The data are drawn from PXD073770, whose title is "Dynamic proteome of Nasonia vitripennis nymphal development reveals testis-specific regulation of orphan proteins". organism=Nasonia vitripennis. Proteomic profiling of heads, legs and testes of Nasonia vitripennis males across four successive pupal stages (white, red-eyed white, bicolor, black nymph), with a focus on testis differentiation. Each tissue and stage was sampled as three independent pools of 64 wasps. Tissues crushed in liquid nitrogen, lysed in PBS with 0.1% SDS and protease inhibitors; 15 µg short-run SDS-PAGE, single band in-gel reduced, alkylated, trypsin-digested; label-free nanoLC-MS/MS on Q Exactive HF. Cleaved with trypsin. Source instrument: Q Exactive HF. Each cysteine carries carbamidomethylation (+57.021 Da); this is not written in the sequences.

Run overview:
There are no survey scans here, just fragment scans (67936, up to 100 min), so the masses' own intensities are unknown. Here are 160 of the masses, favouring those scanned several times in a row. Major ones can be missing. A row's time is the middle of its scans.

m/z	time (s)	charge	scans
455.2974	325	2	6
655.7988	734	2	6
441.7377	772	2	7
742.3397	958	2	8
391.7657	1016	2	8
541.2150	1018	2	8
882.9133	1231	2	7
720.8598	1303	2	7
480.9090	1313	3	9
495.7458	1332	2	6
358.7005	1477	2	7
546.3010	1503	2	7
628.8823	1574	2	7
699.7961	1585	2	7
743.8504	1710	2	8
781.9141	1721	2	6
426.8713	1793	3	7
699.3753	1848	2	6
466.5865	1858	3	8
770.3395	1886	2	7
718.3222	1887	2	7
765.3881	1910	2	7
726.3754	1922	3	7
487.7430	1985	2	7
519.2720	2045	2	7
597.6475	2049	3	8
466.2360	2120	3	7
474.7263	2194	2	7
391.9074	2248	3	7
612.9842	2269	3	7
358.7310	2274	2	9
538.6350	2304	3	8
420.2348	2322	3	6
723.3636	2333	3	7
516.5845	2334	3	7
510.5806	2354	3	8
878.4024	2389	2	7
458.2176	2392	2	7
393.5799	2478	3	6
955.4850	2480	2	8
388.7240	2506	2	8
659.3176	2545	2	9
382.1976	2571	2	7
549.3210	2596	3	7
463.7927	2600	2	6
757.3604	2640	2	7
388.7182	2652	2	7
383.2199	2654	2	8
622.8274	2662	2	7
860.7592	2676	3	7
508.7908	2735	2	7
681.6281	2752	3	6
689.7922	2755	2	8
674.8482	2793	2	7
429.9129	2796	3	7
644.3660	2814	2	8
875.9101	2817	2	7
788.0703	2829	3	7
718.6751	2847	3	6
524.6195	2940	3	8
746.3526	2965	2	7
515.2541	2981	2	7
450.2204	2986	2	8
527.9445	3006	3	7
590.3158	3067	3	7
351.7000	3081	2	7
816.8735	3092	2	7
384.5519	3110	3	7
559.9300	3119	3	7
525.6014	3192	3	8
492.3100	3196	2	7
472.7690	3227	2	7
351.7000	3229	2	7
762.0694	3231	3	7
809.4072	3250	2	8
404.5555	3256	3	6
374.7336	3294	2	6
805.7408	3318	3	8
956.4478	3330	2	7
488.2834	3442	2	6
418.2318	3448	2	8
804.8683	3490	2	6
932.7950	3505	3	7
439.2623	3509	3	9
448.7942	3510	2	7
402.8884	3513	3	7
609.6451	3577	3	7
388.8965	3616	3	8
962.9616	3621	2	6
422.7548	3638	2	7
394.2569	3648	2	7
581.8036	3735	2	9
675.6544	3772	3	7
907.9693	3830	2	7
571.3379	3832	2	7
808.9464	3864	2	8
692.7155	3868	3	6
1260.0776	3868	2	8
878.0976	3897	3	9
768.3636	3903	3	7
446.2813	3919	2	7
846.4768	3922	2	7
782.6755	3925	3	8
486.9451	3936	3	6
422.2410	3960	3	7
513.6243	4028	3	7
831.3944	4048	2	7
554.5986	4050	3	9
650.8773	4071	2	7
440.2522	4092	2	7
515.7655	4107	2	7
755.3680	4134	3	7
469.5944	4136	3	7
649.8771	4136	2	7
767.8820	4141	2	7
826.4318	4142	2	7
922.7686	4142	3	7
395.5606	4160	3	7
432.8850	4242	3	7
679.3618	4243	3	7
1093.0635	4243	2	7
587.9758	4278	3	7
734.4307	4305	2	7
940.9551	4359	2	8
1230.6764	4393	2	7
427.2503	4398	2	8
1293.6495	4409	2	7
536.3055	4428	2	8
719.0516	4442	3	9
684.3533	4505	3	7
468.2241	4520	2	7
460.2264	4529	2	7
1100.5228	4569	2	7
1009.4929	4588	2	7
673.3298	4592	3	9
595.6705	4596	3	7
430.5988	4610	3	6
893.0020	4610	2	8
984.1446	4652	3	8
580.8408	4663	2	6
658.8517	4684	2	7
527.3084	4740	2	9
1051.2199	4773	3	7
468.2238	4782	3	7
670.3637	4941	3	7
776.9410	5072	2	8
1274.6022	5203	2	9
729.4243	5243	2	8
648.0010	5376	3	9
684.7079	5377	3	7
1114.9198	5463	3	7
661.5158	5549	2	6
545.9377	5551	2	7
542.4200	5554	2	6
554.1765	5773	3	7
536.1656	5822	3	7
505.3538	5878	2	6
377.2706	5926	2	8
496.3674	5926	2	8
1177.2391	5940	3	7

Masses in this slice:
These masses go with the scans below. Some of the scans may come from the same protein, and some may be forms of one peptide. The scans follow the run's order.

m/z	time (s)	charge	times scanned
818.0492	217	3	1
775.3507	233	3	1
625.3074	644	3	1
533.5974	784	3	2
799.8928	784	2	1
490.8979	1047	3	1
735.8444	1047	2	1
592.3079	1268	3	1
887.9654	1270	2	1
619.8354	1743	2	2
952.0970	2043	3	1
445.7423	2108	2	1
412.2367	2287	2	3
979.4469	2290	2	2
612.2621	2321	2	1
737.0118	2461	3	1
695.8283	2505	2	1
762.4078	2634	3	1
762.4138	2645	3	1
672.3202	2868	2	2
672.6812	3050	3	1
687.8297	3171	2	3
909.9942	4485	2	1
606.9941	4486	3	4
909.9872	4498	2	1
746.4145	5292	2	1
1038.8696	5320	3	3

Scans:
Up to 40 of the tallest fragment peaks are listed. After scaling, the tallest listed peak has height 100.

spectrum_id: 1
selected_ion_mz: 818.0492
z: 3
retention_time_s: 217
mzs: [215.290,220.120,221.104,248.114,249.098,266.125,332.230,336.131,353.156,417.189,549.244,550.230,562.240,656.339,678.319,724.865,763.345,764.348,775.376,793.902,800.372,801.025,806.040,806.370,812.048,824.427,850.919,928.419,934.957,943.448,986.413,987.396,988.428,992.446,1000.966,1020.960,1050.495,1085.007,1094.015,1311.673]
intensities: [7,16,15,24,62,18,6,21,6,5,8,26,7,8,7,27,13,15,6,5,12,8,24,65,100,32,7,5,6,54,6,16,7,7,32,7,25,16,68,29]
Explained peaks: 332.230: y3 +GKK, 824.427: y7, 1311.673: y13, 656.339: y13++, 724.865: y14++ +H, 943.448: y18++, 1000.966: y19++ +D, 1050.495: y20++ +V, 1094.015: y21++ +S, 266.125: b2 +QH, 353.156: b3 +S, 992.446: y19-NH3++, 1085.007: y21-H2O++, 248.114: b2-H2O, 249.098: b2-NH3, 336.131: b3-NH3, 549.244: b5-H2O, 550.230: b5-NH3, 986.413: b9-H2O, 987.396: b9-NH3, 562.240: b10-H2O++, 812.048: parent-H2O+++, 678.319: int PEHEGK
Plausible peptides:
1. QHSVDGENHHGGGTSKPEHEGKK	fairly confident, 90%
Source protein: Calcium-transporting ATPase (A0A7M7Q154)

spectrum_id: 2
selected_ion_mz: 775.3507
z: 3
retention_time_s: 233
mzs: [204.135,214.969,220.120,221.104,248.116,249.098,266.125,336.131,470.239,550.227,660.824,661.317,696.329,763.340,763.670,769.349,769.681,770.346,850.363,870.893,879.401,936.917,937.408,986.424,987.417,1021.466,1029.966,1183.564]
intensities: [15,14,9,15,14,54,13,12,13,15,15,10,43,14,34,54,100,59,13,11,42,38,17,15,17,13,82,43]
Relative to scan 1, the neutral mass is about 128.10 Da lighter. Shared peaks include scan 1's b2. Shifted by that mass, divided by the ion's charge: scan 1's y3 to 204.135 (y2 here), y7 to 696.329 (y6 here), y13 to 1183.564 (y12 here), y14++ to 660.824 (y13++ here), y18++ to 879.401 (y17++ here).
Explained peaks: 204.135: y2 +GK, 470.239: y4 +HE, 696.329: y6 +PE, 1183.564: y12, 660.824: y13++ +H, 879.401: y17++, 936.917: y18++ +D, 1029.966: y20++ +SV, 266.125: b2 +QH, 870.893: y17-NH3++, 1021.466: y20-NH3++, 248.116: b2-H2O, 249.098: b2-NH3, 336.131: b3-NH3, 550.227: b5-NH3, 986.424: b9-H2O, 987.417: b19-H2O++, 769.349: parent-H2O+++, 769.681: parent-NH3+++
Plausible peptides:
1. QHSVDGENHHGGGTSKPEHEGK	fairly confident, 90%
Source protein: Calcium-transporting ATPase (A0A7M7Q154)

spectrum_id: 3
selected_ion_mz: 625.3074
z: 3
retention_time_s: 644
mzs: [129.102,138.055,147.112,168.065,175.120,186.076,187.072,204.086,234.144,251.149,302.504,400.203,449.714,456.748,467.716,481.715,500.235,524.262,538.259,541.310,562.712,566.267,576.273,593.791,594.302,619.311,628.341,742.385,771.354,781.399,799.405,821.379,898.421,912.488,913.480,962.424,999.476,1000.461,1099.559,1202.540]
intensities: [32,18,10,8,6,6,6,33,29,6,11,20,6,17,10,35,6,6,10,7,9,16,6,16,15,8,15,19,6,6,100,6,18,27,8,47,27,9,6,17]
Explained peaks: 147.112: y1 +K, 234.144: y2 +S, 541.310: y5 +HAV, 628.341: y6 +S, 742.385: y7 +N, 799.405: y8 +G, 400.203: y8++, 912.488: y9 +I, 456.748: y9++, 962.424: b9, 481.715: b9++, 538.259: b10++ +I, 771.354: b15++, 129.102: y1-H2O, 781.399: y8-H2O, 898.421: b9-CH4SO, 187.072: int GE
Plausible peptides:
1. M[+15.9949]KKGDEAGEIGNSHAVSK	confident, 99%
Source protein: Calcium-transporting ATPase (A0A7M7Q154)

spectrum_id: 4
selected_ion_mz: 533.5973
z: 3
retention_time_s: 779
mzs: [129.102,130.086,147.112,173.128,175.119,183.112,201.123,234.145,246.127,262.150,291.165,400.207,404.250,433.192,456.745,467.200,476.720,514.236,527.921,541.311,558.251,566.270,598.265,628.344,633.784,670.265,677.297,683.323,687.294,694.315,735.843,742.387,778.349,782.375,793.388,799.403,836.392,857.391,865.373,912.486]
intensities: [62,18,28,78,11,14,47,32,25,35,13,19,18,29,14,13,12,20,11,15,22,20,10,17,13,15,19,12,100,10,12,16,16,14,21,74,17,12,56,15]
Against scan 3, this peptide measures about 275.13 Da lighter. Shared peaks include that scan's y2, y5, y6, y7, y8, y8++, y9 and y9++. Moved by the same mass, divided by the ion's charge: that scan's b9 to 687.294 (b7 here), b15++ to 633.784 (b13++ here).
Explained peaks: 147.112: y1 +K, 234.145: y2 +S, 404.250: y4 +AV, 541.311: y5 +H, 628.344: y6 +S, 742.387: y7 +N, 799.403: y8 +G, 400.207: y8++, 912.486: y9 +I, 456.745: y9++, 735.843: y15++, 558.251: b6, 687.294: b7 +E, 857.391: b9 +IG, 598.265: b12++ +NSH, 633.784: b13++ +A, 683.323: b14++ +V, 129.102: y1-H2O, 130.086: y1-NH3, 262.150: y5-H2O++, 670.265: b7-NH3, 782.375: b8-H2O, 527.921: parent-NH3+++
Plausible peptides:
1. KGDEAGEIGNSHAVSK	confident, 99%
Source protein: Calcium-transporting ATPase (A0A7M7Q154)

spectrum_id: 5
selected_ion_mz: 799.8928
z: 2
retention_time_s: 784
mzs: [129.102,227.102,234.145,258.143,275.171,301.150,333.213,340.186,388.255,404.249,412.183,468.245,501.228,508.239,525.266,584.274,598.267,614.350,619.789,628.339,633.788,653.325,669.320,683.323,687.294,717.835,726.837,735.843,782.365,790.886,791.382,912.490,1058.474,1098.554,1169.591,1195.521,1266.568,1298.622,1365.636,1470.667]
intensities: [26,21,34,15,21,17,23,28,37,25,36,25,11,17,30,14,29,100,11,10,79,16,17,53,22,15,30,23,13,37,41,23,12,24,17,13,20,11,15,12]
Same neutral mass as scan 4, at another charge and at about the same time. Shared peaks include scan 4's b12++, b13++, b14++, y2, y4, y6, y9 and y15++.
Explained peaks: 234.145: y2 +SK, 333.213: y3 +V, 404.249: y4 +A, 628.339: y6 +SH, 912.490: y9 +IGN, 1098.554: y11 +GE, 1169.591: y12 +A, 1298.622: y13 +E, 1470.667: y15 +GD, 735.843: y15++, 301.150: b3 +KGD, 501.228: b5 +EA, 687.294: b7 +GE, 1058.474: b11, 1195.521: b12 +H, 598.267: b12++, 1266.568: b13 +A, 633.788: b13++, 1365.636: b14 +V, 683.323: b14++, 726.837: b15++ +S, 129.102: y1-H2O, 412.183: b4-H2O, 782.365: b8-H2O, 717.835: b15-H2O++, 790.886: parent-H2O++, 791.382: parent-NH3++, 258.143: int AVS
Plausible peptides:
1. KGDEAGEIGNSHAVSK	confident, 99%
Source protein: Calcium-transporting ATPase (A0A7M7Q154)

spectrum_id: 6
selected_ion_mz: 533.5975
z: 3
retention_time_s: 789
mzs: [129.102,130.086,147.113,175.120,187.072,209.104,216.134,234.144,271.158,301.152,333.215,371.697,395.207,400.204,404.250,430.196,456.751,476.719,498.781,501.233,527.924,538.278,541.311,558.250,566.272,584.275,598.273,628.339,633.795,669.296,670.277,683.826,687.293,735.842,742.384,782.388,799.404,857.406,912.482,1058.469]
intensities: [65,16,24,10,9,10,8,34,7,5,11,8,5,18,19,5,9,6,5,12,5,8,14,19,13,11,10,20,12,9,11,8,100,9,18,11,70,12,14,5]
Same neutral mass as scan 5, in a different charge state and at about the same time. Shared peaks include that scan's b12++, b13++, y2, y3, y4, y6, y9 and y15++.
Explained peaks: 147.113: y1 +K, 234.144: y2 +S, 333.215: y3 +V, 404.250: y4 +A, 541.311: y5 +H, 271.158: y5++, 628.339: y6 +S, 742.384: y7 +N, 371.697: y7++, 799.404: y8 +G, 400.204: y8++, 912.482: y9 +I, 456.751: y9++, 735.842: y15++, 301.152: b3 +KGD, 430.196: b4 +E, 501.233: b5 +A, 558.250: b6 +G, 687.293: b7 +E, 857.406: b9 +IG, 1058.469: b11 +NS, 598.273: b12++ +H, 633.795: b13++ +A, 129.102: y1-H2O, 130.086: y1-NH3, 216.134: y2-H2O, 782.388: y8-NH3, 669.296: b7-H2O, 670.277: b7-NH3, 527.924: parent-NH3+++, 187.072: int GE, 209.104: int HA, 395.207: int SHAV
Plausible peptides:
1. KGDEAGEIGNSHAVSK	confident, 99%
Source protein: Calcium-transporting ATPase (A0A7M7Q154)

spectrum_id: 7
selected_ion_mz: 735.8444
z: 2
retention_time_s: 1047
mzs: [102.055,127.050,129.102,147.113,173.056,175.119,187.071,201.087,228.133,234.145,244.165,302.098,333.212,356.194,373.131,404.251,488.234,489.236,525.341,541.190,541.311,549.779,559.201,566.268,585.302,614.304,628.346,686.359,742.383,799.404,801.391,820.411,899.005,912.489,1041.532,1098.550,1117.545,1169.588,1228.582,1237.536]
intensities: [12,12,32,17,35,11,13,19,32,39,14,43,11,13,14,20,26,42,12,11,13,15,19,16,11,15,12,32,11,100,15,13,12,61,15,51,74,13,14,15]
Against scan 4, this peptide measures about 128.10 Da lighter. Shared peaks include scan 4's y1, y2, y4, y5, y6, y7, y8 and y9. Moved by the same mass: that scan's b7 to 559.201 (b6 here).
Explained peaks: 147.113: y1 +K, 234.145: y2 +S, 333.212: y3 +V, 404.251: y4 +A, 541.311: y5 +H, 628.346: y6 +S, 742.383: y7 +N, 799.404: y8 +G, 912.489: y9 +I, 1041.532: y10 +E, 1098.550: y11 +G, 549.779: y11++, 1169.588: y12 +A, 585.302: y12++, 173.056: b2 +GD, 302.098: b3 +E, 373.131: b4 +A, 559.201: b6 +GE, 1237.536: b13, 129.102: y1-H2O, 541.190: b6-H2O, 187.071: int GE, 201.087: int EA, 102.055: immonium E
Plausible peptides:
1. GDEAGEIGNSHAVSK	confident, 99%
Source protein: Calcium-transporting ATPase (A0A7M7Q154)

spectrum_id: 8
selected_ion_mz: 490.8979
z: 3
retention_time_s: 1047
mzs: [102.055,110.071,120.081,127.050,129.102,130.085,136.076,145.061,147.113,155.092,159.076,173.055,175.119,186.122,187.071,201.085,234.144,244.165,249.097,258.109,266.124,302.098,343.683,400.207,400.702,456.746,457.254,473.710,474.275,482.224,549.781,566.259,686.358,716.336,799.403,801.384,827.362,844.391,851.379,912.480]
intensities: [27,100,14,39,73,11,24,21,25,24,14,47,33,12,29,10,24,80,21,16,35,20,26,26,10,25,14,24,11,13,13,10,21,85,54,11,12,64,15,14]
Same neutral mass as scan 7, at another charge and at about the same time. The peaks in common include scan 7's b2, b3, y1, y2, y8, y9 and y11++.
Explained peaks: 147.113: y1 +K, 234.144: y2 +S, 799.403: y8, 400.207: y8++, 912.480: y9 +I, 456.746: y9++, 549.781: y11++ +GE, 173.055: b2 +GD, 302.098: b3 +E, 129.102: y1-H2O, 130.085: y1-NH3, 145.061: a2, 258.109: int EAG, 102.055: immonium E, 110.071: immonium H
Plausible peptides:
1. GDEAGEIGNSHAVSK	confident, 99%
Source protein: Calcium-transporting ATPase (A0A7M7Q154)

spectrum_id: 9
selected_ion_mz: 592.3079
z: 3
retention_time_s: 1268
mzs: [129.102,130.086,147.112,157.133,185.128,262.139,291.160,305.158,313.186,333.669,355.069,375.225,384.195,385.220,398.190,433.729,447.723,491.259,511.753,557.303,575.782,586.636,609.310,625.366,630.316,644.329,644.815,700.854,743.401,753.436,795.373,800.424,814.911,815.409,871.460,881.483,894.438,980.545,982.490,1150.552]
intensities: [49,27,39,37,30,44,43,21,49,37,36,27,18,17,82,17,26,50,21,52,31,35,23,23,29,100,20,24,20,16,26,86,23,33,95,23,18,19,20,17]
Explained peaks: 147.112: y1 +K, 262.139: y2 +D, 375.225: y3 +L, 625.366: y5 +HL, 313.186: y5++, 881.483: y7 +QQ, 980.545: y8 +V, 385.220: b3 +IRD, 609.310: b5 +SH, 305.158: b5++, 333.669: b6++ +G, 795.373: b7 +E, 398.190: b7++, 894.438: b8 +V, 447.723: b8++, 511.753: b9++ +Q, 1150.552: b10 +Q, 575.782: b10++, 700.854: b12++ +HL, 814.911: b14++ +LD, 129.102: y1-H2O, 130.086: y1-NH3, 586.636: parent-NH3+++, 815.409: b14++ isotope
Plausible peptides:
1. IRDSHGEVQQHLLDK	fairly confident, 90%
Source protein: Calcium-transporting ATPase (A0A7M7Q154)

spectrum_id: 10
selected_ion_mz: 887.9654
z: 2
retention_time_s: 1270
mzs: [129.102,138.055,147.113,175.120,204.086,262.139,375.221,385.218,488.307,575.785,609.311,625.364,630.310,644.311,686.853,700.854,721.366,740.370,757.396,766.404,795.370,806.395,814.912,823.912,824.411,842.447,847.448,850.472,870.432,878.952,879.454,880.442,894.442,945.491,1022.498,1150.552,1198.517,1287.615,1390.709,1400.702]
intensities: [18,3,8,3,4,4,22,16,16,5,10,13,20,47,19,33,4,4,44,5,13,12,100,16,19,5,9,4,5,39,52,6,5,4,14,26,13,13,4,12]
The same neutral mass as scan 9, in a different charge state and at about the same time. The peaks in common include that scan's b10, b10++, b12++, b14++, y1, y2, y3 and y5.
Explained peaks: 147.113: y1 +K, 262.139: y2 +D, 375.221: y3 +L, 488.307: y4 +L, 625.364: y5 +H, 1390.709: y12, 385.218: b3 +IRD, 609.311: b5 +SH, 795.370: b7 +GE, 894.442: b8 +V, 1022.498: b9 +Q, 1150.552: b10 +Q, 575.785: b10++, 1287.615: b11 +H, 644.311: b11++, 1400.702: b12 +L, 700.854: b12++, 757.396: b13++ +L, 814.912: b14++ +D, 129.102: y1-H2O, 686.853: y12-H2O++, 806.395: b14-NH3++, 878.952: parent-H2O++, 879.454: parent-NH3++
Plausible peptides:
1. IRDSHGEVQQHLLDK	confident, 98%
Source protein: Calcium-transporting ATPase (A0A7M7Q154)

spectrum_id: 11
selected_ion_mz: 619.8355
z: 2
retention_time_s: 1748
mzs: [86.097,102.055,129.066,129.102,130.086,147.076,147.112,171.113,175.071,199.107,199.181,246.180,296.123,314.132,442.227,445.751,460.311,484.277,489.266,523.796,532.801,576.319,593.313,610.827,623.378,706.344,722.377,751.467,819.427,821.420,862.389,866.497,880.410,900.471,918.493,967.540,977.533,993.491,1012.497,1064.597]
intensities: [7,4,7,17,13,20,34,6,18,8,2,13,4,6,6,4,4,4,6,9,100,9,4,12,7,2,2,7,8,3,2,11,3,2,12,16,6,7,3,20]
Explained peaks: 147.112: y1 +K, 246.180: y2 +V, 460.311: y4 +TL, 623.378: y5 +Y, 751.467: y6 +K, 866.497: y7 +D, 967.540: y8 +T, 484.277: y8++, 1064.597: y9 +P, 532.801: y9++, 576.319: y10++ +S, 175.071: b2 +SS, 880.410: b8, 993.491: b9 +L, 129.102: y1-H2O, 130.086: y1-NH3, 523.796: y9-H2O++, 862.389: b8-H2O, 147.076: a2, 610.827: parent-H2O++, 171.113: int PT-CO, 199.107: int PT, 296.123: int PTD-H2O, 314.132: int PTD, 442.227: int PTDK, 706.344: int PTDKYT, 86.097: immonium L/I
Plausible peptides:
1. SSPTDKYTLVK	confident, 99%
Source protein: Calcium-transporting ATPase (A0A7M7Q154)

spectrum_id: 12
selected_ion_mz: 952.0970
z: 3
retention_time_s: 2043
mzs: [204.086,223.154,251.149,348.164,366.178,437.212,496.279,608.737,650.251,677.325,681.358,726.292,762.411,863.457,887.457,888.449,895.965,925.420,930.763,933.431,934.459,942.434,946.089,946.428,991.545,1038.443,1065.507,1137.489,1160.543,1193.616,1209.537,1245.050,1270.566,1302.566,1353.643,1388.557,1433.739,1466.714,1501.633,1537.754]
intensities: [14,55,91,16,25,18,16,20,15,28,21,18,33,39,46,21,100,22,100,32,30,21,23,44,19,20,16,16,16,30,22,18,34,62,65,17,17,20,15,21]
Explained peaks: 762.411: y7, 863.457: y8 +T, 991.545: y9 +K, 496.279: y9++, 1193.616: y11 +SD, 1353.643: y12 +C, 677.325: y12++, 1466.714: y13 +I, 1537.754: y14 +A, 1209.537: y22++, 1245.050: y23++ +A, 1302.566: y24++ +D, 251.149: b2 +HL, 366.178: b3 +D, 437.212: b4 +A, 726.292: b6 +CE, 608.737: b11++, 1388.557: b13 +TA, 1501.633: b14 +I, 1270.566: y24-CH4SO++, 348.164: b3-H2O, 650.251: b12-H2O++, 223.154: a2, 930.763: parent-CH4SO+++, 946.089: parent-H2O+++, 946.428: parent-NH3+++
Plausible peptides:
1. HLDACETM[+15.9949]GNATAICSDKTGTLTTNR	fairly confident, 90%
Source protein: Calcium-transporting ATPase (A0A7M7Q154)

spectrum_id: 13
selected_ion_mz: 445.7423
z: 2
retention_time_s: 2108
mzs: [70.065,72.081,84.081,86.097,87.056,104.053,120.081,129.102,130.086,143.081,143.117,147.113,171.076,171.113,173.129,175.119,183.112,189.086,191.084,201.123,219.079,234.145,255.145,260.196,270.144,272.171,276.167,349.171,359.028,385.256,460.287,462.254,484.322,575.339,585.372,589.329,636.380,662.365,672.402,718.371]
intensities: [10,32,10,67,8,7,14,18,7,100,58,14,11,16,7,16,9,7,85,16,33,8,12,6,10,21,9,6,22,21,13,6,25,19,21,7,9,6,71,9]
Explained peaks: 175.119: y1 +R, 272.171: y2 +P, 385.256: y3 +I, 484.322: y4 +V, 585.372: y5 +T, 672.402: y6 +S, 219.079: b2 +SM, 255.145: y2-NH3, 191.084: a2, 171.076: int ST-H2O, 173.129: int TV-CO, 183.112: int TV-H2O, 189.086: int ST, 201.123: int TV, 70.065: immonium P, 72.081: immonium V, 86.097: immonium L/I, 104.053: immonium M
Plausible peptides:
1. SMSTVIPR	confident, 99%
Source protein: Calcium-transporting ATPase (A0A7M7Q154)

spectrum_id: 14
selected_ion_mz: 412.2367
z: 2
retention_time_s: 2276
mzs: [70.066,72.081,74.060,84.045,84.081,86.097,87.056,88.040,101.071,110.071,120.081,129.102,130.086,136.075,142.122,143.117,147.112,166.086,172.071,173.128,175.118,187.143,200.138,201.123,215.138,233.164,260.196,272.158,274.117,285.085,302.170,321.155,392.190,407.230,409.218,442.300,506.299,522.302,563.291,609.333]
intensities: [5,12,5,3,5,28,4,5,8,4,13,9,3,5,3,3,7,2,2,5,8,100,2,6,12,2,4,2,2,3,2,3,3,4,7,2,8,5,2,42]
Explained peaks: 175.118: y1 +R, 409.218: y3 +AY, 522.302: y4 +I, 609.333: y5 +S, 215.138: b2 +TI, 302.170: b3 +S, 321.155: y2-NH3, 392.190: y3-NH3, 74.060: a1, 187.143: a2, 173.128: int IS-CO, 201.123: int IS, 272.158: int SIA, 86.097: immonium L/I, 136.075: immonium Y
Plausible peptides:
1. TISIAYR	confident, 98%
Source protein: Calcium-transporting ATPase (A0A7M7Q154)

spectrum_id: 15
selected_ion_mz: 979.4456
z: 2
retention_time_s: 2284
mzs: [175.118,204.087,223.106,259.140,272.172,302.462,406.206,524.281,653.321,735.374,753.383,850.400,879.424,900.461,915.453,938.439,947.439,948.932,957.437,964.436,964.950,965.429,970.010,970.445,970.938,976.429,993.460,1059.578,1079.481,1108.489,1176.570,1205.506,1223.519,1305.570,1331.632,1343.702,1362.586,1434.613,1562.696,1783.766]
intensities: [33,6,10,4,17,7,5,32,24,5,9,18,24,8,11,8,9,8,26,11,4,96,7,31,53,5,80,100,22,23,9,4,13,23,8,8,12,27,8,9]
Explained peaks: 175.118: y1 +R, 524.281: y4 +TFT, 653.321: y5 +E, 879.424: y7 +PE, 993.460: y8 +N, 1108.489: y9 +D, 1223.519: y10 +D, 735.374: b6, 850.400: b7 +D, 965.429: b8 +D, 1079.481: b9 +N, 1305.570: b11 +PE, 1434.613: b12 +E, 1783.766: b15 +TFT, 259.140: y2-NH3, 406.206: y3-NH3, 976.429: y8-NH3, 1205.506: y10-H2O, 1362.586: y11-NH3, 1562.696: y13-NH3, 223.106: a2, 970.445: parent-H2O++, 970.938: parent-NH3++
Plausible peptides:
1. SYQTVRDDNPEETFTR	fairly confident, 90%
Source protein: Calcium-transporting ATPase (A0A7M7Q154)

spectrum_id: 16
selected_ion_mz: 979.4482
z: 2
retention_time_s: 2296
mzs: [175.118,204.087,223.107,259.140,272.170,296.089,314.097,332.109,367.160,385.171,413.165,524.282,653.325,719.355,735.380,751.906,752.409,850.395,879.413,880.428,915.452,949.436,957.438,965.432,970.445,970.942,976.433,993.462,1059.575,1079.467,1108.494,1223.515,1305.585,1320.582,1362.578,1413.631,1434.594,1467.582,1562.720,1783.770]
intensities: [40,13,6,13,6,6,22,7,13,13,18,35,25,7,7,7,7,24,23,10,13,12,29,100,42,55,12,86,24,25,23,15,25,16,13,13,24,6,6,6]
The same precursor as scan 15 and at about the same time. The peaks in common include that scan's b15, y1, y4, y5, y7, y8, y9 and y10.
Explained peaks: 175.118: y1 +R, 524.282: y4 +TFT, 653.325: y5 +E, 879.413: y7 +PE, 993.462: y8 +N, 1108.494: y9 +D, 1223.515: y10 +D, 735.380: b6, 850.395: b7 +D, 965.432: b8 +D, 1079.467: b9 +N, 1305.585: b11 +PE, 1434.594: b12 +E, 1783.770: b15 +TFT, 259.140: y2-NH3, 976.433: y8-NH3, 1362.578: y11-NH3, 1562.720: y13-NH3, 223.107: a2, 970.445: parent-H2O++, 970.942: parent-NH3++
Plausible peptides:
1. SYQTVRDDNPEETFTR	fairly confident, 90%
Source protein: Calcium-transporting ATPase (A0A7M7Q154)

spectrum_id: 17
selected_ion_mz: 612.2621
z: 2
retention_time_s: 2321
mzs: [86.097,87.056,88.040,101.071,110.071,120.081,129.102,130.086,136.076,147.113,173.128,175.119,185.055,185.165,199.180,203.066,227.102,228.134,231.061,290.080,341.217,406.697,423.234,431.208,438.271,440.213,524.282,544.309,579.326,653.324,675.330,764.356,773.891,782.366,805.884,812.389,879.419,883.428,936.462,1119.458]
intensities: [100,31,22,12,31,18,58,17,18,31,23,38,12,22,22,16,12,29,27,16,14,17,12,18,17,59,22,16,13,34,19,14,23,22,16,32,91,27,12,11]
Compared with scan 15, this peptide measures about 734.37 Da lighter. The peaks in common include scan 15's y1, y4, y5 and y7. Shifted by that mass: that scan's b8 to 231.061 (b2 here).
Explained peaks: 175.119: y1 +R, 423.234: y3 +FT, 524.282: y4 +T, 653.324: y5 +E, 782.366: y6 +E, 879.419: y7 +P, 440.213: y7++, 231.061: b2 +DD, 764.356: y6-H2O, 431.208: y7-H2O++, 88.040: a1, 203.066: a2, 87.056: immonium N, 120.081: immonium F
Plausible peptides:
1. DDNPEETFTR	confident, 99%
Source protein: Calcium-transporting ATPase (A0A7M7Q154)
Another precursor seems to contribute: AGVLAHLEEER [z=2] - 228.134: b3, 341.217: b4, 675.330: y5, 812.389: y6, 883.428: y7

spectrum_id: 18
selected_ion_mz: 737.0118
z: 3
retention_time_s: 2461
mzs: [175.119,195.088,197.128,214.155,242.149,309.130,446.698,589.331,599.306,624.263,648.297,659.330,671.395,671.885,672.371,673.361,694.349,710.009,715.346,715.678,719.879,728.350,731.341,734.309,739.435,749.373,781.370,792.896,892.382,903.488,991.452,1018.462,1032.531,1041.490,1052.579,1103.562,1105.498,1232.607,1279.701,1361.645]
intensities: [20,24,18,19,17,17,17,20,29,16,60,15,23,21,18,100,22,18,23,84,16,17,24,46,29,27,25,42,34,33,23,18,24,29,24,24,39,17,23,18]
Explained peaks: 624.263: y6, 1018.462: y10, 1105.498: y11 +S, 659.330: y13++ +VL, 781.370: y15++ +PM[+15.9949], 648.297: b6, 892.382: b8 +PM[+15.9949], 446.698: b8++, 991.452: b9 +V, 1041.490: y11-CH4SO, 749.373: y15-CH4SO++, 715.678: parent-CH4SO+++, 731.341: parent-NH3+++
Plausible peptides:
1. KGEAFDPM[+15.9949]VLSGTHVM[+15.9949]EGSGK	fairly confident, 90%
Source protein: Calcium-transporting ATPase (A0A7M7Q154)

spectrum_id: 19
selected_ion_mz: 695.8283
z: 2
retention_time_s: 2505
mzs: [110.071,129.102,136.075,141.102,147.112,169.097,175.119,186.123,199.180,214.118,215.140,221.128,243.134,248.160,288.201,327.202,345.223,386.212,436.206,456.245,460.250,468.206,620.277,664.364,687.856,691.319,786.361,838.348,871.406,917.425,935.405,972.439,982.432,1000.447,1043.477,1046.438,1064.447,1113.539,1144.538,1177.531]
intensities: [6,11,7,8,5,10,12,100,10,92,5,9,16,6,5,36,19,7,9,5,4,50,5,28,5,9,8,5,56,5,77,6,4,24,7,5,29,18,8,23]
Explained peaks: 175.119: y1 +R, 288.201: y2 +L, 345.223: y3 +G, 460.250: y4 +D, 620.277: y5 +C, 691.319: y6 +A, 838.348: y7 +M[+15.9949], 935.405: y8 +P, 468.206: y8++, 1064.447: y9 +E, 1177.531: y10 +I, 214.118: b2 +NV, 327.202: b3 +I, 456.245: b4 +E, 871.406: y8-CH4SO, 436.206: y8-CH4SO++, 1000.447: y9-CH4SO, 1113.539: y10-CH4SO, 982.432: b9-CH4SO, 186.123: a2, 215.140: int IE-CO, 243.134: int IE
Plausible peptides:
1. NVIEPM[+15.9949]ACDGLR	confident, 99%
Source protein: Calcium-transporting ATPase (A0A7M7Q154)

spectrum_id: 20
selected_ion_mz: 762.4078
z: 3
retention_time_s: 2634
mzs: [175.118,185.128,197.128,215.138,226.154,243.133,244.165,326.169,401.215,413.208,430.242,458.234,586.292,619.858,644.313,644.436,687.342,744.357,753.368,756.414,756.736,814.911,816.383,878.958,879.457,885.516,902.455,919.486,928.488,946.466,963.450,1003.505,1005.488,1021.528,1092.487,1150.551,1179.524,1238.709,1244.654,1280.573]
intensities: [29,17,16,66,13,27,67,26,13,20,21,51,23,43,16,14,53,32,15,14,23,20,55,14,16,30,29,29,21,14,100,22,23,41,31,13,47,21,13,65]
Against scan 10, this peptide measures about 510.29 Da heavier. Recurring here: scan 10's b10, b11++ and b14++. Shifted by that mass: scan 10's y3 to 885.516 (y7 here).
Explained peaks: 244.165: y2 +PK, 430.242: y3 +W, 885.516: y7, 1150.551: b10, 644.313: b11++ +H, 814.911: b14++ +LLD, 878.958: b15++ +K, 928.488: b16++ +V, 1021.528: b17++ +W, 226.154: y2-H2O, 919.486: b16-H2O++, 756.414: parent-H2O+++, 756.736: parent-NH3+++, 879.457: b15++ isotope
Plausible peptides:
1. IRDSHGEVQQHLLDKVWPK	fairly confident, 90%
Source protein: Calcium-transporting ATPase (A0A7M7Q154)

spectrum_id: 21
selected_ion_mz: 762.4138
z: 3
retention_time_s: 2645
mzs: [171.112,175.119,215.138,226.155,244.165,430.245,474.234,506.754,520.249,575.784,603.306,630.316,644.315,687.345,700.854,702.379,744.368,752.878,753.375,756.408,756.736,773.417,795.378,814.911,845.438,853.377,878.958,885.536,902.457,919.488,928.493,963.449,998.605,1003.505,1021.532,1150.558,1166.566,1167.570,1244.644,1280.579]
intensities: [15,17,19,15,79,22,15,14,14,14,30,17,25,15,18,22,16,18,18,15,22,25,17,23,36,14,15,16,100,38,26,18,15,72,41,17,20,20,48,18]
The same precursor as scan 20 and at about the same time. Recurring here: scan 20's b10, b11++, b14++, b15++, b16++, b17++, y2 and y3.
Explained peaks: 244.165: y2 +PK, 430.245: y3 +W, 998.605: y8, 795.378: b7, 1150.558: b10 +VQQ, 575.784: b10++, 644.315: b11++ +H, 700.854: b12++ +L, 814.911: b14++ +LD, 878.958: b15++ +K, 928.493: b16++ +V, 1021.532: b17++ +W, 226.155: y2-H2O, 919.488: b16-H2O++, 756.408: parent-H2O+++, 756.736: parent-NH3+++
Plausible peptides:
1. IRDSHGEVQQHLLDKVWPK	fairly confident, 90%
Source protein: Calcium-transporting ATPase (A0A7M7Q154)

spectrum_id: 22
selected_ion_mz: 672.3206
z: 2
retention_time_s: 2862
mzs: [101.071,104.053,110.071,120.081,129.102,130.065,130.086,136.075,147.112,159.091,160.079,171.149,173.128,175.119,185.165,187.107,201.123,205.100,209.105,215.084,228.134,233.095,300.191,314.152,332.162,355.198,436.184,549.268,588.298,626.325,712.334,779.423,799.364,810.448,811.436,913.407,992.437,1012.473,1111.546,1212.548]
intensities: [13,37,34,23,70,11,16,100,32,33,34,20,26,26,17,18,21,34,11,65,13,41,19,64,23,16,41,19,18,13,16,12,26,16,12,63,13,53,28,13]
Explained peaks: 147.112: y1 +K, 436.184: y3 +CE, 549.268: y4 +I, 712.334: y5 +Y, 799.364: y6 +S, 913.407: y7 +N, 1012.473: y8 +V, 1111.546: y9 +V, 233.095: b2 +MT, 332.162: b3 +V, 129.102: y1-H2O, 130.086: y1-NH3, 215.084: b2-H2O, 314.152: b3-H2O, 205.100: a2, 173.128: int TV-CO, 201.123: int TV, 300.191: int TVV, 104.053: immonium M, 136.075: immonium Y
Plausible peptides:
1. MTVVNSYICEK	confident, 99%
Source protein: Calcium-transporting ATPase (A0A7M7Q154)

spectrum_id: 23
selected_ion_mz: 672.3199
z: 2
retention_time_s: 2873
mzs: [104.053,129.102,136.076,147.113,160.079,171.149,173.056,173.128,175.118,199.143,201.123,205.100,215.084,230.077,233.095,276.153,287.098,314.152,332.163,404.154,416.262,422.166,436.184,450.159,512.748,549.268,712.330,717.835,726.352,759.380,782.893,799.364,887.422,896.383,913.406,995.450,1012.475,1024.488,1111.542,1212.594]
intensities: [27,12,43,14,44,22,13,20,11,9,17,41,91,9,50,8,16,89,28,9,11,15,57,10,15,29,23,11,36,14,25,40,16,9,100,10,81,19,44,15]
Same precursor as scan 22 and at about the same time. Shared peaks include scan 22's y1, y3, y4, y5, y6, y7, y8 and y9.
Explained peaks: 147.113: y1 +K, 276.153: y2 +E, 436.184: y3 +C, 549.268: y4 +I, 712.330: y5 +Y, 799.364: y6 +S, 913.406: y7 +N, 1012.475: y8 +V, 1111.542: y9 +V, 1212.594: y10 +T, 233.095: b2 +MT, 332.163: b3 +V, 129.102: y1-H2O, 896.383: y7-NH3, 995.450: y8-NH3, 215.084: b2-H2O, 314.152: b3-H2O, 205.100: a2, 171.149: int VV-CO, 173.128: int TV-CO, 199.143: int VV, 201.123: int TV, 104.053: immonium M, 136.076: immonium Y
Plausible peptides:
1. MTVVNSYICEK	confident, 99%
Source protein: Calcium-transporting ATPase (A0A7M7Q154)

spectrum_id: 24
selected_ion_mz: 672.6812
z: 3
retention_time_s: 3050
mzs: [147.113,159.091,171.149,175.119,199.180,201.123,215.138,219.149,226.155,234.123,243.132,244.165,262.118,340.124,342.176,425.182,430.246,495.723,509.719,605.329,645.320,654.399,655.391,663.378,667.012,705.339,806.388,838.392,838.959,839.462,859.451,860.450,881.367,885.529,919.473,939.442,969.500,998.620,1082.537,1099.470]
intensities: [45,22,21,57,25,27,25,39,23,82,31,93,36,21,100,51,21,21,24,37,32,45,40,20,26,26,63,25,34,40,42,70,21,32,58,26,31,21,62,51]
Compared with scan 20, the neutral mass is about 269.18 Da lighter. The peaks in common include scan 20's y2, y3 and y7. Moved by the same mass, divided by the ion's charge: that scan's b10 to 881.367 (b8 here), b11++ to 509.719 (b9++ here).
Explained peaks: 147.113: y1 +K, 244.165: y2 +P, 430.246: y3 +W, 885.529: y7, 838.959: y14++, 605.329: y15+++ +H, 340.124: b3 +DSH, 881.367: b8, 509.719: b9++ +H, 226.155: y2-H2O, 667.012: parent-NH3+++, 159.091: immonium W, 839.462: y14++ isotope
Plausible peptides:
1. DSHGEVQQHLLDKVWPK	fairly confident, 90%
Source protein: Calcium-transporting ATPase (A0A7M7Q154)

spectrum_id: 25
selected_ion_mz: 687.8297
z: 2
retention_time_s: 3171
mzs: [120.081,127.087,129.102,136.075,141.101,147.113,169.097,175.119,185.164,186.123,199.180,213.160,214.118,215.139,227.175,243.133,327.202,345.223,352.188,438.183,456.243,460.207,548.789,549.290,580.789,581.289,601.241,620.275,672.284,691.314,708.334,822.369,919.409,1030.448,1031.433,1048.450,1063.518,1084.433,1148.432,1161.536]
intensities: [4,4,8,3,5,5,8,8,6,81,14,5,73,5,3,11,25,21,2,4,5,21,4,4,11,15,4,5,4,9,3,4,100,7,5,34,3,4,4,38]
Against scan 19, this peptide measures about 16.00 Da lighter. Shared peaks include that scan's b2, b3, b4, y1, y3, y5 and y6. Moved by the same mass, divided by the ion's charge: scan 19's y8 to 919.409, y8++ to 460.207, y9 to 1048.450, y10 to 1161.536.
Explained peaks: 175.119: y1 +R, 345.223: y3 +GL, 620.275: y5 +CD, 691.314: y6 +A, 919.409: y8 +PM, 460.207: y8++, 1048.450: y9 +E, 1161.536: y10 +I, 214.118: b2 +NV, 327.202: b3 +I, 456.243: b4 +E, 1031.433: y9-NH3, 186.123: a2, 185.164: int VI-CO, 213.160: int VI, 215.139: int IE-CO, 243.133: int IE
Plausible peptides:
1. NVIEPMACDGLR	confident, 99%
Source protein: Calcium-transporting ATPase (A0A7M7Q154)

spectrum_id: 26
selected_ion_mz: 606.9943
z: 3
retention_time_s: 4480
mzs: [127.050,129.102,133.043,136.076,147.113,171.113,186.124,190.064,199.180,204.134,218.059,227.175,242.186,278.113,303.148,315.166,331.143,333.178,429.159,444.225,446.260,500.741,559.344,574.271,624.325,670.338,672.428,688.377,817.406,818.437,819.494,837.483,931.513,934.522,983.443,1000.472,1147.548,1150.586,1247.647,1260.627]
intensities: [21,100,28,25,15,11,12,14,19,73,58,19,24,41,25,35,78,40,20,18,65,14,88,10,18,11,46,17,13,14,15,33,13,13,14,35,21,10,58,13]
Explained peaks: 147.113: y1 +K, 204.134: y2 +G, 333.178: y3 +E, 446.260: y4 +L, 559.344: y5 +I, 672.428: y6 +L, 819.494: y7 +F, 934.522: y8 +D, 1247.647: y11 +PSE, 624.325: y11++, 688.377: y12++ +K, 218.059: b2 +CG, 331.143: b3 +I, 444.225: b4 +L, 1000.472: b9, 500.741: b9++, 1147.548: b10 +F, 574.271: b10++, 1260.627: b11 +L, 129.102: y1-H2O, 186.124: y2-H2O, 315.166: y3-H2O, 983.443: b9-NH3, 133.043: a1, 190.064: a2, 303.148: a3, 171.113: int GI, 199.180: int IL-CO, 227.175: int IL, 242.186: int LK, 429.159: int PSED
Plausible peptides:
1. CGILKPSEDFLILEGK	confident, 99%
Source protein: Calcium-transporting ATPase (A0A7M7Q154)

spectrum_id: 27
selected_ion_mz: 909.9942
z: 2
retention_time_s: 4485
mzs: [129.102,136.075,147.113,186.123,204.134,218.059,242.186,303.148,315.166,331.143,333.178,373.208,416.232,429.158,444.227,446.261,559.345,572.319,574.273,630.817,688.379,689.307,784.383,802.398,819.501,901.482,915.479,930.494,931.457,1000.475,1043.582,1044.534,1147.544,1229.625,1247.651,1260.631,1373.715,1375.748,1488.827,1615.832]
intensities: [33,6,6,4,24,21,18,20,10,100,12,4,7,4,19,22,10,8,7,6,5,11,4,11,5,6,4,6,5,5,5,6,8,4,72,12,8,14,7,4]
The same neutral mass as scan 26, in a different charge state and at about the same time. Recurring here: that scan's y1, y2, y3, y4, y5, y7, y11 and y12++.
Explained peaks: 147.113: y1 +K, 204.134: y2 +G, 333.178: y3 +E, 446.261: y4 +L, 559.345: y5 +I, 819.501: y7 +FL, 1247.651: y11, 1375.748: y12 +K, 688.379: y12++, 1488.827: y13 +L, 218.059: b2 +CG, 331.143: b3 +I, 444.227: b4 +L, 572.319: b5 +K, 1000.475: b9, 1147.544: b10 +F, 574.273: b10++, 1260.631: b11 +L, 630.817: b11++, 1373.715: b12 +I, 1615.832: b14 +LE, 129.102: y1-H2O, 186.123: y2-H2O, 315.166: y3-H2O, 303.148: a3, 416.232: a4, 901.482: parent-NH3++, 242.186: int LK, 429.158: int PSED
Plausible peptides:
1. CGILKPSEDFLILEGK	fairly confident, 90%
Source protein: Calcium-transporting ATPase (A0A7M7Q154)

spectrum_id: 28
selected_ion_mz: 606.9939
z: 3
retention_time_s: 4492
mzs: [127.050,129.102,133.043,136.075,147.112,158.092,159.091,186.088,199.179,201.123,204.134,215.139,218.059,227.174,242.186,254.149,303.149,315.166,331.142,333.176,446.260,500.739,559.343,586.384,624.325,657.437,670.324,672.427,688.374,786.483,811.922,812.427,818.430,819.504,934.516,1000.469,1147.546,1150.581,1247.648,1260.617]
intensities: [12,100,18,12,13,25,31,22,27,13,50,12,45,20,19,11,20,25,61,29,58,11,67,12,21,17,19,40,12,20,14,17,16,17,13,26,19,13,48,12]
The same precursor as scan 26 and at about the same time. Recurring here: scan 26's y4, y5, y6, y7, y8, y11, y11++ and y12++.
Explained peaks: 147.112: y1 +K, 204.134: y2 +G, 333.176: y3 +E, 446.260: y4 +L, 559.343: y5 +I, 672.427: y6 +L, 819.504: y7 +F, 934.516: y8 +D, 1150.581: y10 +SE, 1247.648: y11 +P, 624.325: y11++, 688.374: y12++ +K, 218.059: b2 +CG, 331.142: b3 +I, 1000.469: b9, 500.739: b9++, 1147.546: b10 +F, 1260.617: b11 +L, 129.102: y1-H2O, 315.166: y3-H2O, 133.043: a1, 303.149: a3, 199.179: int IL-CO, 227.174: int IL, 242.186: int LK
Plausible peptides:
1. CGILKPSEDFLILEGK	confident, 99%
Source protein: Calcium-transporting ATPase (A0A7M7Q154)

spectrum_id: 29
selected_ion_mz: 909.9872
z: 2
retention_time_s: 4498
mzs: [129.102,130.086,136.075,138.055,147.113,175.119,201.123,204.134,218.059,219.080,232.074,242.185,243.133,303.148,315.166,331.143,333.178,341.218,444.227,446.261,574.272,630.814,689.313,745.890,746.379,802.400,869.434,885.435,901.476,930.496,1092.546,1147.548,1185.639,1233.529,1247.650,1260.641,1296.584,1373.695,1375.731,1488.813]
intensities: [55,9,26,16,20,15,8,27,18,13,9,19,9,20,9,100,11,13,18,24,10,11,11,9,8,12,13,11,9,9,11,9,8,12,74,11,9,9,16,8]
Same neutral mass as scan 28, at another charge and at about the same time. Shared peaks include scan 28's b3, b10, b11, y1, y2, y3, y4 and y11.
Explained peaks: 147.113: y1 +K, 204.134: y2 +G, 333.178: y3 +E, 446.261: y4 +L, 1247.650: y11, 1375.731: y12 +K, 1488.813: y13 +L, 218.059: b2 +CG, 331.143: b3 +I, 444.227: b4 +L, 885.435: b8, 1147.548: b10 +DF, 574.272: b10++, 1260.641: b11 +L, 630.814: b11++, 1373.695: b12 +I, 129.102: y1-H2O, 130.086: y1-NH3, 315.166: y3-H2O, 303.148: a3, 901.476: parent-NH3++, 242.185: int LK, 243.133: int LE, 689.313: int PSEDFL
Plausible peptides:
1. CGILKPSEDFLILEGK	confident, 99%
Source protein: Calcium-transporting ATPase (A0A7M7Q154)

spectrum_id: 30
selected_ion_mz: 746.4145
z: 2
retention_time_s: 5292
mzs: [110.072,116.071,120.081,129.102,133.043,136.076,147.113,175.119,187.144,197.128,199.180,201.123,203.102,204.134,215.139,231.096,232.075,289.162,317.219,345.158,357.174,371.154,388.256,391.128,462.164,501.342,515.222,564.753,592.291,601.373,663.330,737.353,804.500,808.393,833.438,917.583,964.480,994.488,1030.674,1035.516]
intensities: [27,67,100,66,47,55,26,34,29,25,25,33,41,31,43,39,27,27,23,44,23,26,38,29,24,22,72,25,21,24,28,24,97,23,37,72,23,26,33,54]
Explained peaks: 147.113: y1 +K, 204.134: y2 +G, 317.219: y3 +L, 388.256: y4 +A, 501.342: y5 +I, 804.500: y8 +GFV, 917.583: y9 +L, 1030.674: y10 +L, 231.096: b2 +TE, 391.128: b3 +C, 462.164: b4 +A, 129.102: y1-H2O, 203.102: a2, 345.158: int CAL, 120.081: immonium F, 133.043: immonium C(cam)
Plausible peptides:
1. TECALLGFVIALGK	confident, 99%
Source protein: Calcium-transporting ATPase (A0A7M7Q154)

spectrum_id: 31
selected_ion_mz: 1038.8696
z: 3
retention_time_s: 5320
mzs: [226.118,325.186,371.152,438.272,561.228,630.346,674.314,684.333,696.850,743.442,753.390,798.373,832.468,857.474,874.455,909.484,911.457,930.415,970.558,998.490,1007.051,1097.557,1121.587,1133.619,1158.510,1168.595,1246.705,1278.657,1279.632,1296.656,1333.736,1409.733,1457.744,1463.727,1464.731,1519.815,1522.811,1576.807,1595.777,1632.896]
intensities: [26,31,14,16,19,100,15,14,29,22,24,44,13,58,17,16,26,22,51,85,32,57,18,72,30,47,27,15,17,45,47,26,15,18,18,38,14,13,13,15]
Explained peaks: 684.333: y6, 798.373: y7 +N, 911.457: y8 +I, 998.490: y9 +S, 1097.557: y10 +V, 1168.595: y11 +A, 1296.656: y12 +Q, 1409.733: y13 +I, 1522.811: y14 +L, 1278.657: y24++, 1457.744: y27++ +PNF, 1279.632: y12-NH3, 696.850: y13-NH3++, 753.390: y14-NH3++, 561.228: int PNFSD, 674.314: int PNFSDI
Plausible peptides:
1. TVPNFSDIPSHVGQLLIQAVSINSAYTSR	fairly confident, 90%
Source protein: Calcium-transporting ATPase (A0A7M7Q154)
Another precursor seems to contribute: GDKDVTAENPMPQVLWSLYLNLPASDIK [z=3] - 630.346: y6, 857.474: y8, 930.415: b9, 970.558: y9, 1133.619: y10, 1158.510: b11, 1246.705: y11, 1333.736: y12, 1519.815: y13, 1595.777: b15, 1632.896: y14

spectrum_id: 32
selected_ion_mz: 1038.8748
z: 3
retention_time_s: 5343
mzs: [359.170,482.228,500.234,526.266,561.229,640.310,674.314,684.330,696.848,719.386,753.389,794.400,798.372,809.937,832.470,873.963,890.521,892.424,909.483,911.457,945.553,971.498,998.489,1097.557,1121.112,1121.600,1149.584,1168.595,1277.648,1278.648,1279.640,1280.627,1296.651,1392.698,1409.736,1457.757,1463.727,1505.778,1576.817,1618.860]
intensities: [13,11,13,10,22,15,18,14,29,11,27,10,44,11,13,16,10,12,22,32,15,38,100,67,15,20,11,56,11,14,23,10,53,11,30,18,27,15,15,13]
The same precursor as scan 31 and at about the same time. Recurring here: scan 31's y7, y8, y9, y10, y11, y12, y13 and y27++.
Explained peaks: 526.266: y4, 684.330: y6 +SA, 798.372: y7 +N, 911.457: y8 +I, 998.489: y9 +S, 1097.557: y10 +V, 1168.595: y11 +A, 1296.651: y12 +Q, 1409.736: y13 +I, 1457.757: y27++, 1278.648: y12-H2O, 640.310: y12-NH3++, 1392.698: y13-NH3, 809.937: y15-NH3++, 873.963: y16-NH3++, 359.170: int PNF, 561.229: int PNFSD, 674.314: int PNFSDI
Plausible peptides:
1. TVPNFSDIPSHVGQLLIQAVSINSAYTSR	fairly confident, 90%
Source protein: Calcium-transporting ATPase (A0A7M7Q154)

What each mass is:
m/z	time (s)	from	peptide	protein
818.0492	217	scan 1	QHSVDGENHHGGGTSKPEHEGKK	Calcium-transporting ATPase (A0A7M7Q154)
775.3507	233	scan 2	QHSVDGENHHGGGTSKPEHEGK	Calcium-transporting ATPase (A0A7M7Q154)
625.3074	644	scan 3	M[+15.9949]KKGDEAGEIGNSHAVSK	Calcium-transporting ATPase (A0A7M7Q154)
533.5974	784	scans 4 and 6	KGDEAGEIGNSHAVSK	Calcium-transporting ATPase (A0A7M7Q154)
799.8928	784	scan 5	KGDEAGEIGNSHAVSK	Calcium-transporting ATPase (A0A7M7Q154)
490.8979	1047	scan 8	GDEAGEIGNSHAVSK	Calcium-transporting ATPase (A0A7M7Q154)
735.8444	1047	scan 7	GDEAGEIGNSHAVSK	Calcium-transporting ATPase (A0A7M7Q154)
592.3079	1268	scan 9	IRDSHGEVQQHLLDK	Calcium-transporting ATPase (A0A7M7Q154)
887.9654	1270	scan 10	IRDSHGEVQQHLLDK	Calcium-transporting ATPase (A0A7M7Q154)
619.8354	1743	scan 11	SSPTDKYTLVK	Calcium-transporting ATPase (A0A7M7Q154)
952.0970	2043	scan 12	HLDACETM[+15.9949]GNATAICSDKTGTLTTNR	Calcium-transporting ATPase (A0A7M7Q154)
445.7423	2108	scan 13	SMSTVIPR	Calcium-transporting ATPase (A0A7M7Q154)
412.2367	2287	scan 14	TISIAYR	Calcium-transporting ATPase (A0A7M7Q154)
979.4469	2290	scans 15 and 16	SYQTVRDDNPEETFTR	Calcium-transporting ATPase (A0A7M7Q154)
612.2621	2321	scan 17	DDNPEETFTR	Calcium-transporting ATPase (A0A7M7Q154)
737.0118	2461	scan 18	KGEAFDPM[+15.9949]VLSGTHVM[+15.9949]EGSGK	Calcium-transporting ATPase (A0A7M7Q154)
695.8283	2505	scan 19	NVIEPM[+15.9949]ACDGLR	Calcium-transporting ATPase (A0A7M7Q154)
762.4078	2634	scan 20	IRDSHGEVQQHLLDKVWPK	Calcium-transporting ATPase (A0A7M7Q154)
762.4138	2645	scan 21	IRDSHGEVQQHLLDKVWPK	Calcium-transporting ATPase (A0A7M7Q154)
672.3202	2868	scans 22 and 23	MTVVNSYICEK	Calcium-transporting ATPase (A0A7M7Q154)
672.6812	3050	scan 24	DSHGEVQQHLLDKVWPK	Calcium-transporting ATPase (A0A7M7Q154)
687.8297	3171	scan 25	NVIEPMACDGLR	Calcium-transporting ATPase (A0A7M7Q154)
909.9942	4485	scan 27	CGILKPSEDFLILEGK	Calcium-transporting ATPase (A0A7M7Q154)
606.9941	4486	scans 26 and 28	CGILKPSEDFLILEGK	Calcium-transporting ATPase (A0A7M7Q154)
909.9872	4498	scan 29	CGILKPSEDFLILEGK	Calcium-transporting ATPase (A0A7M7Q154)
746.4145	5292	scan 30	TECALLGFVIALGK	Calcium-transporting ATPase (A0A7M7Q154)
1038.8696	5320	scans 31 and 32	TVPNFSDIPSHVGQLLIQAVSINSAYTSR	Calcium-transporting ATPase (A0A7M7Q154)

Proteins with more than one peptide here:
- Scans 1, 2, 3, 4, 5, 6, 7, 8, 9, 10, 11, 12, 13, 14, 15, 16, 17, 18, 19, 20, 21, 22, 23, 24, 25, 26, 27, 28, 29, 30, 31 and 32: 20 peptides of Calcium-transporting ATPase (A0A7M7Q154). These scans cover residues 230-250, 283-323, 421-457, 461-489, 507-536, 546-553, 597-615, 693-708, 714-732 and 739-749 of its 1247 residues.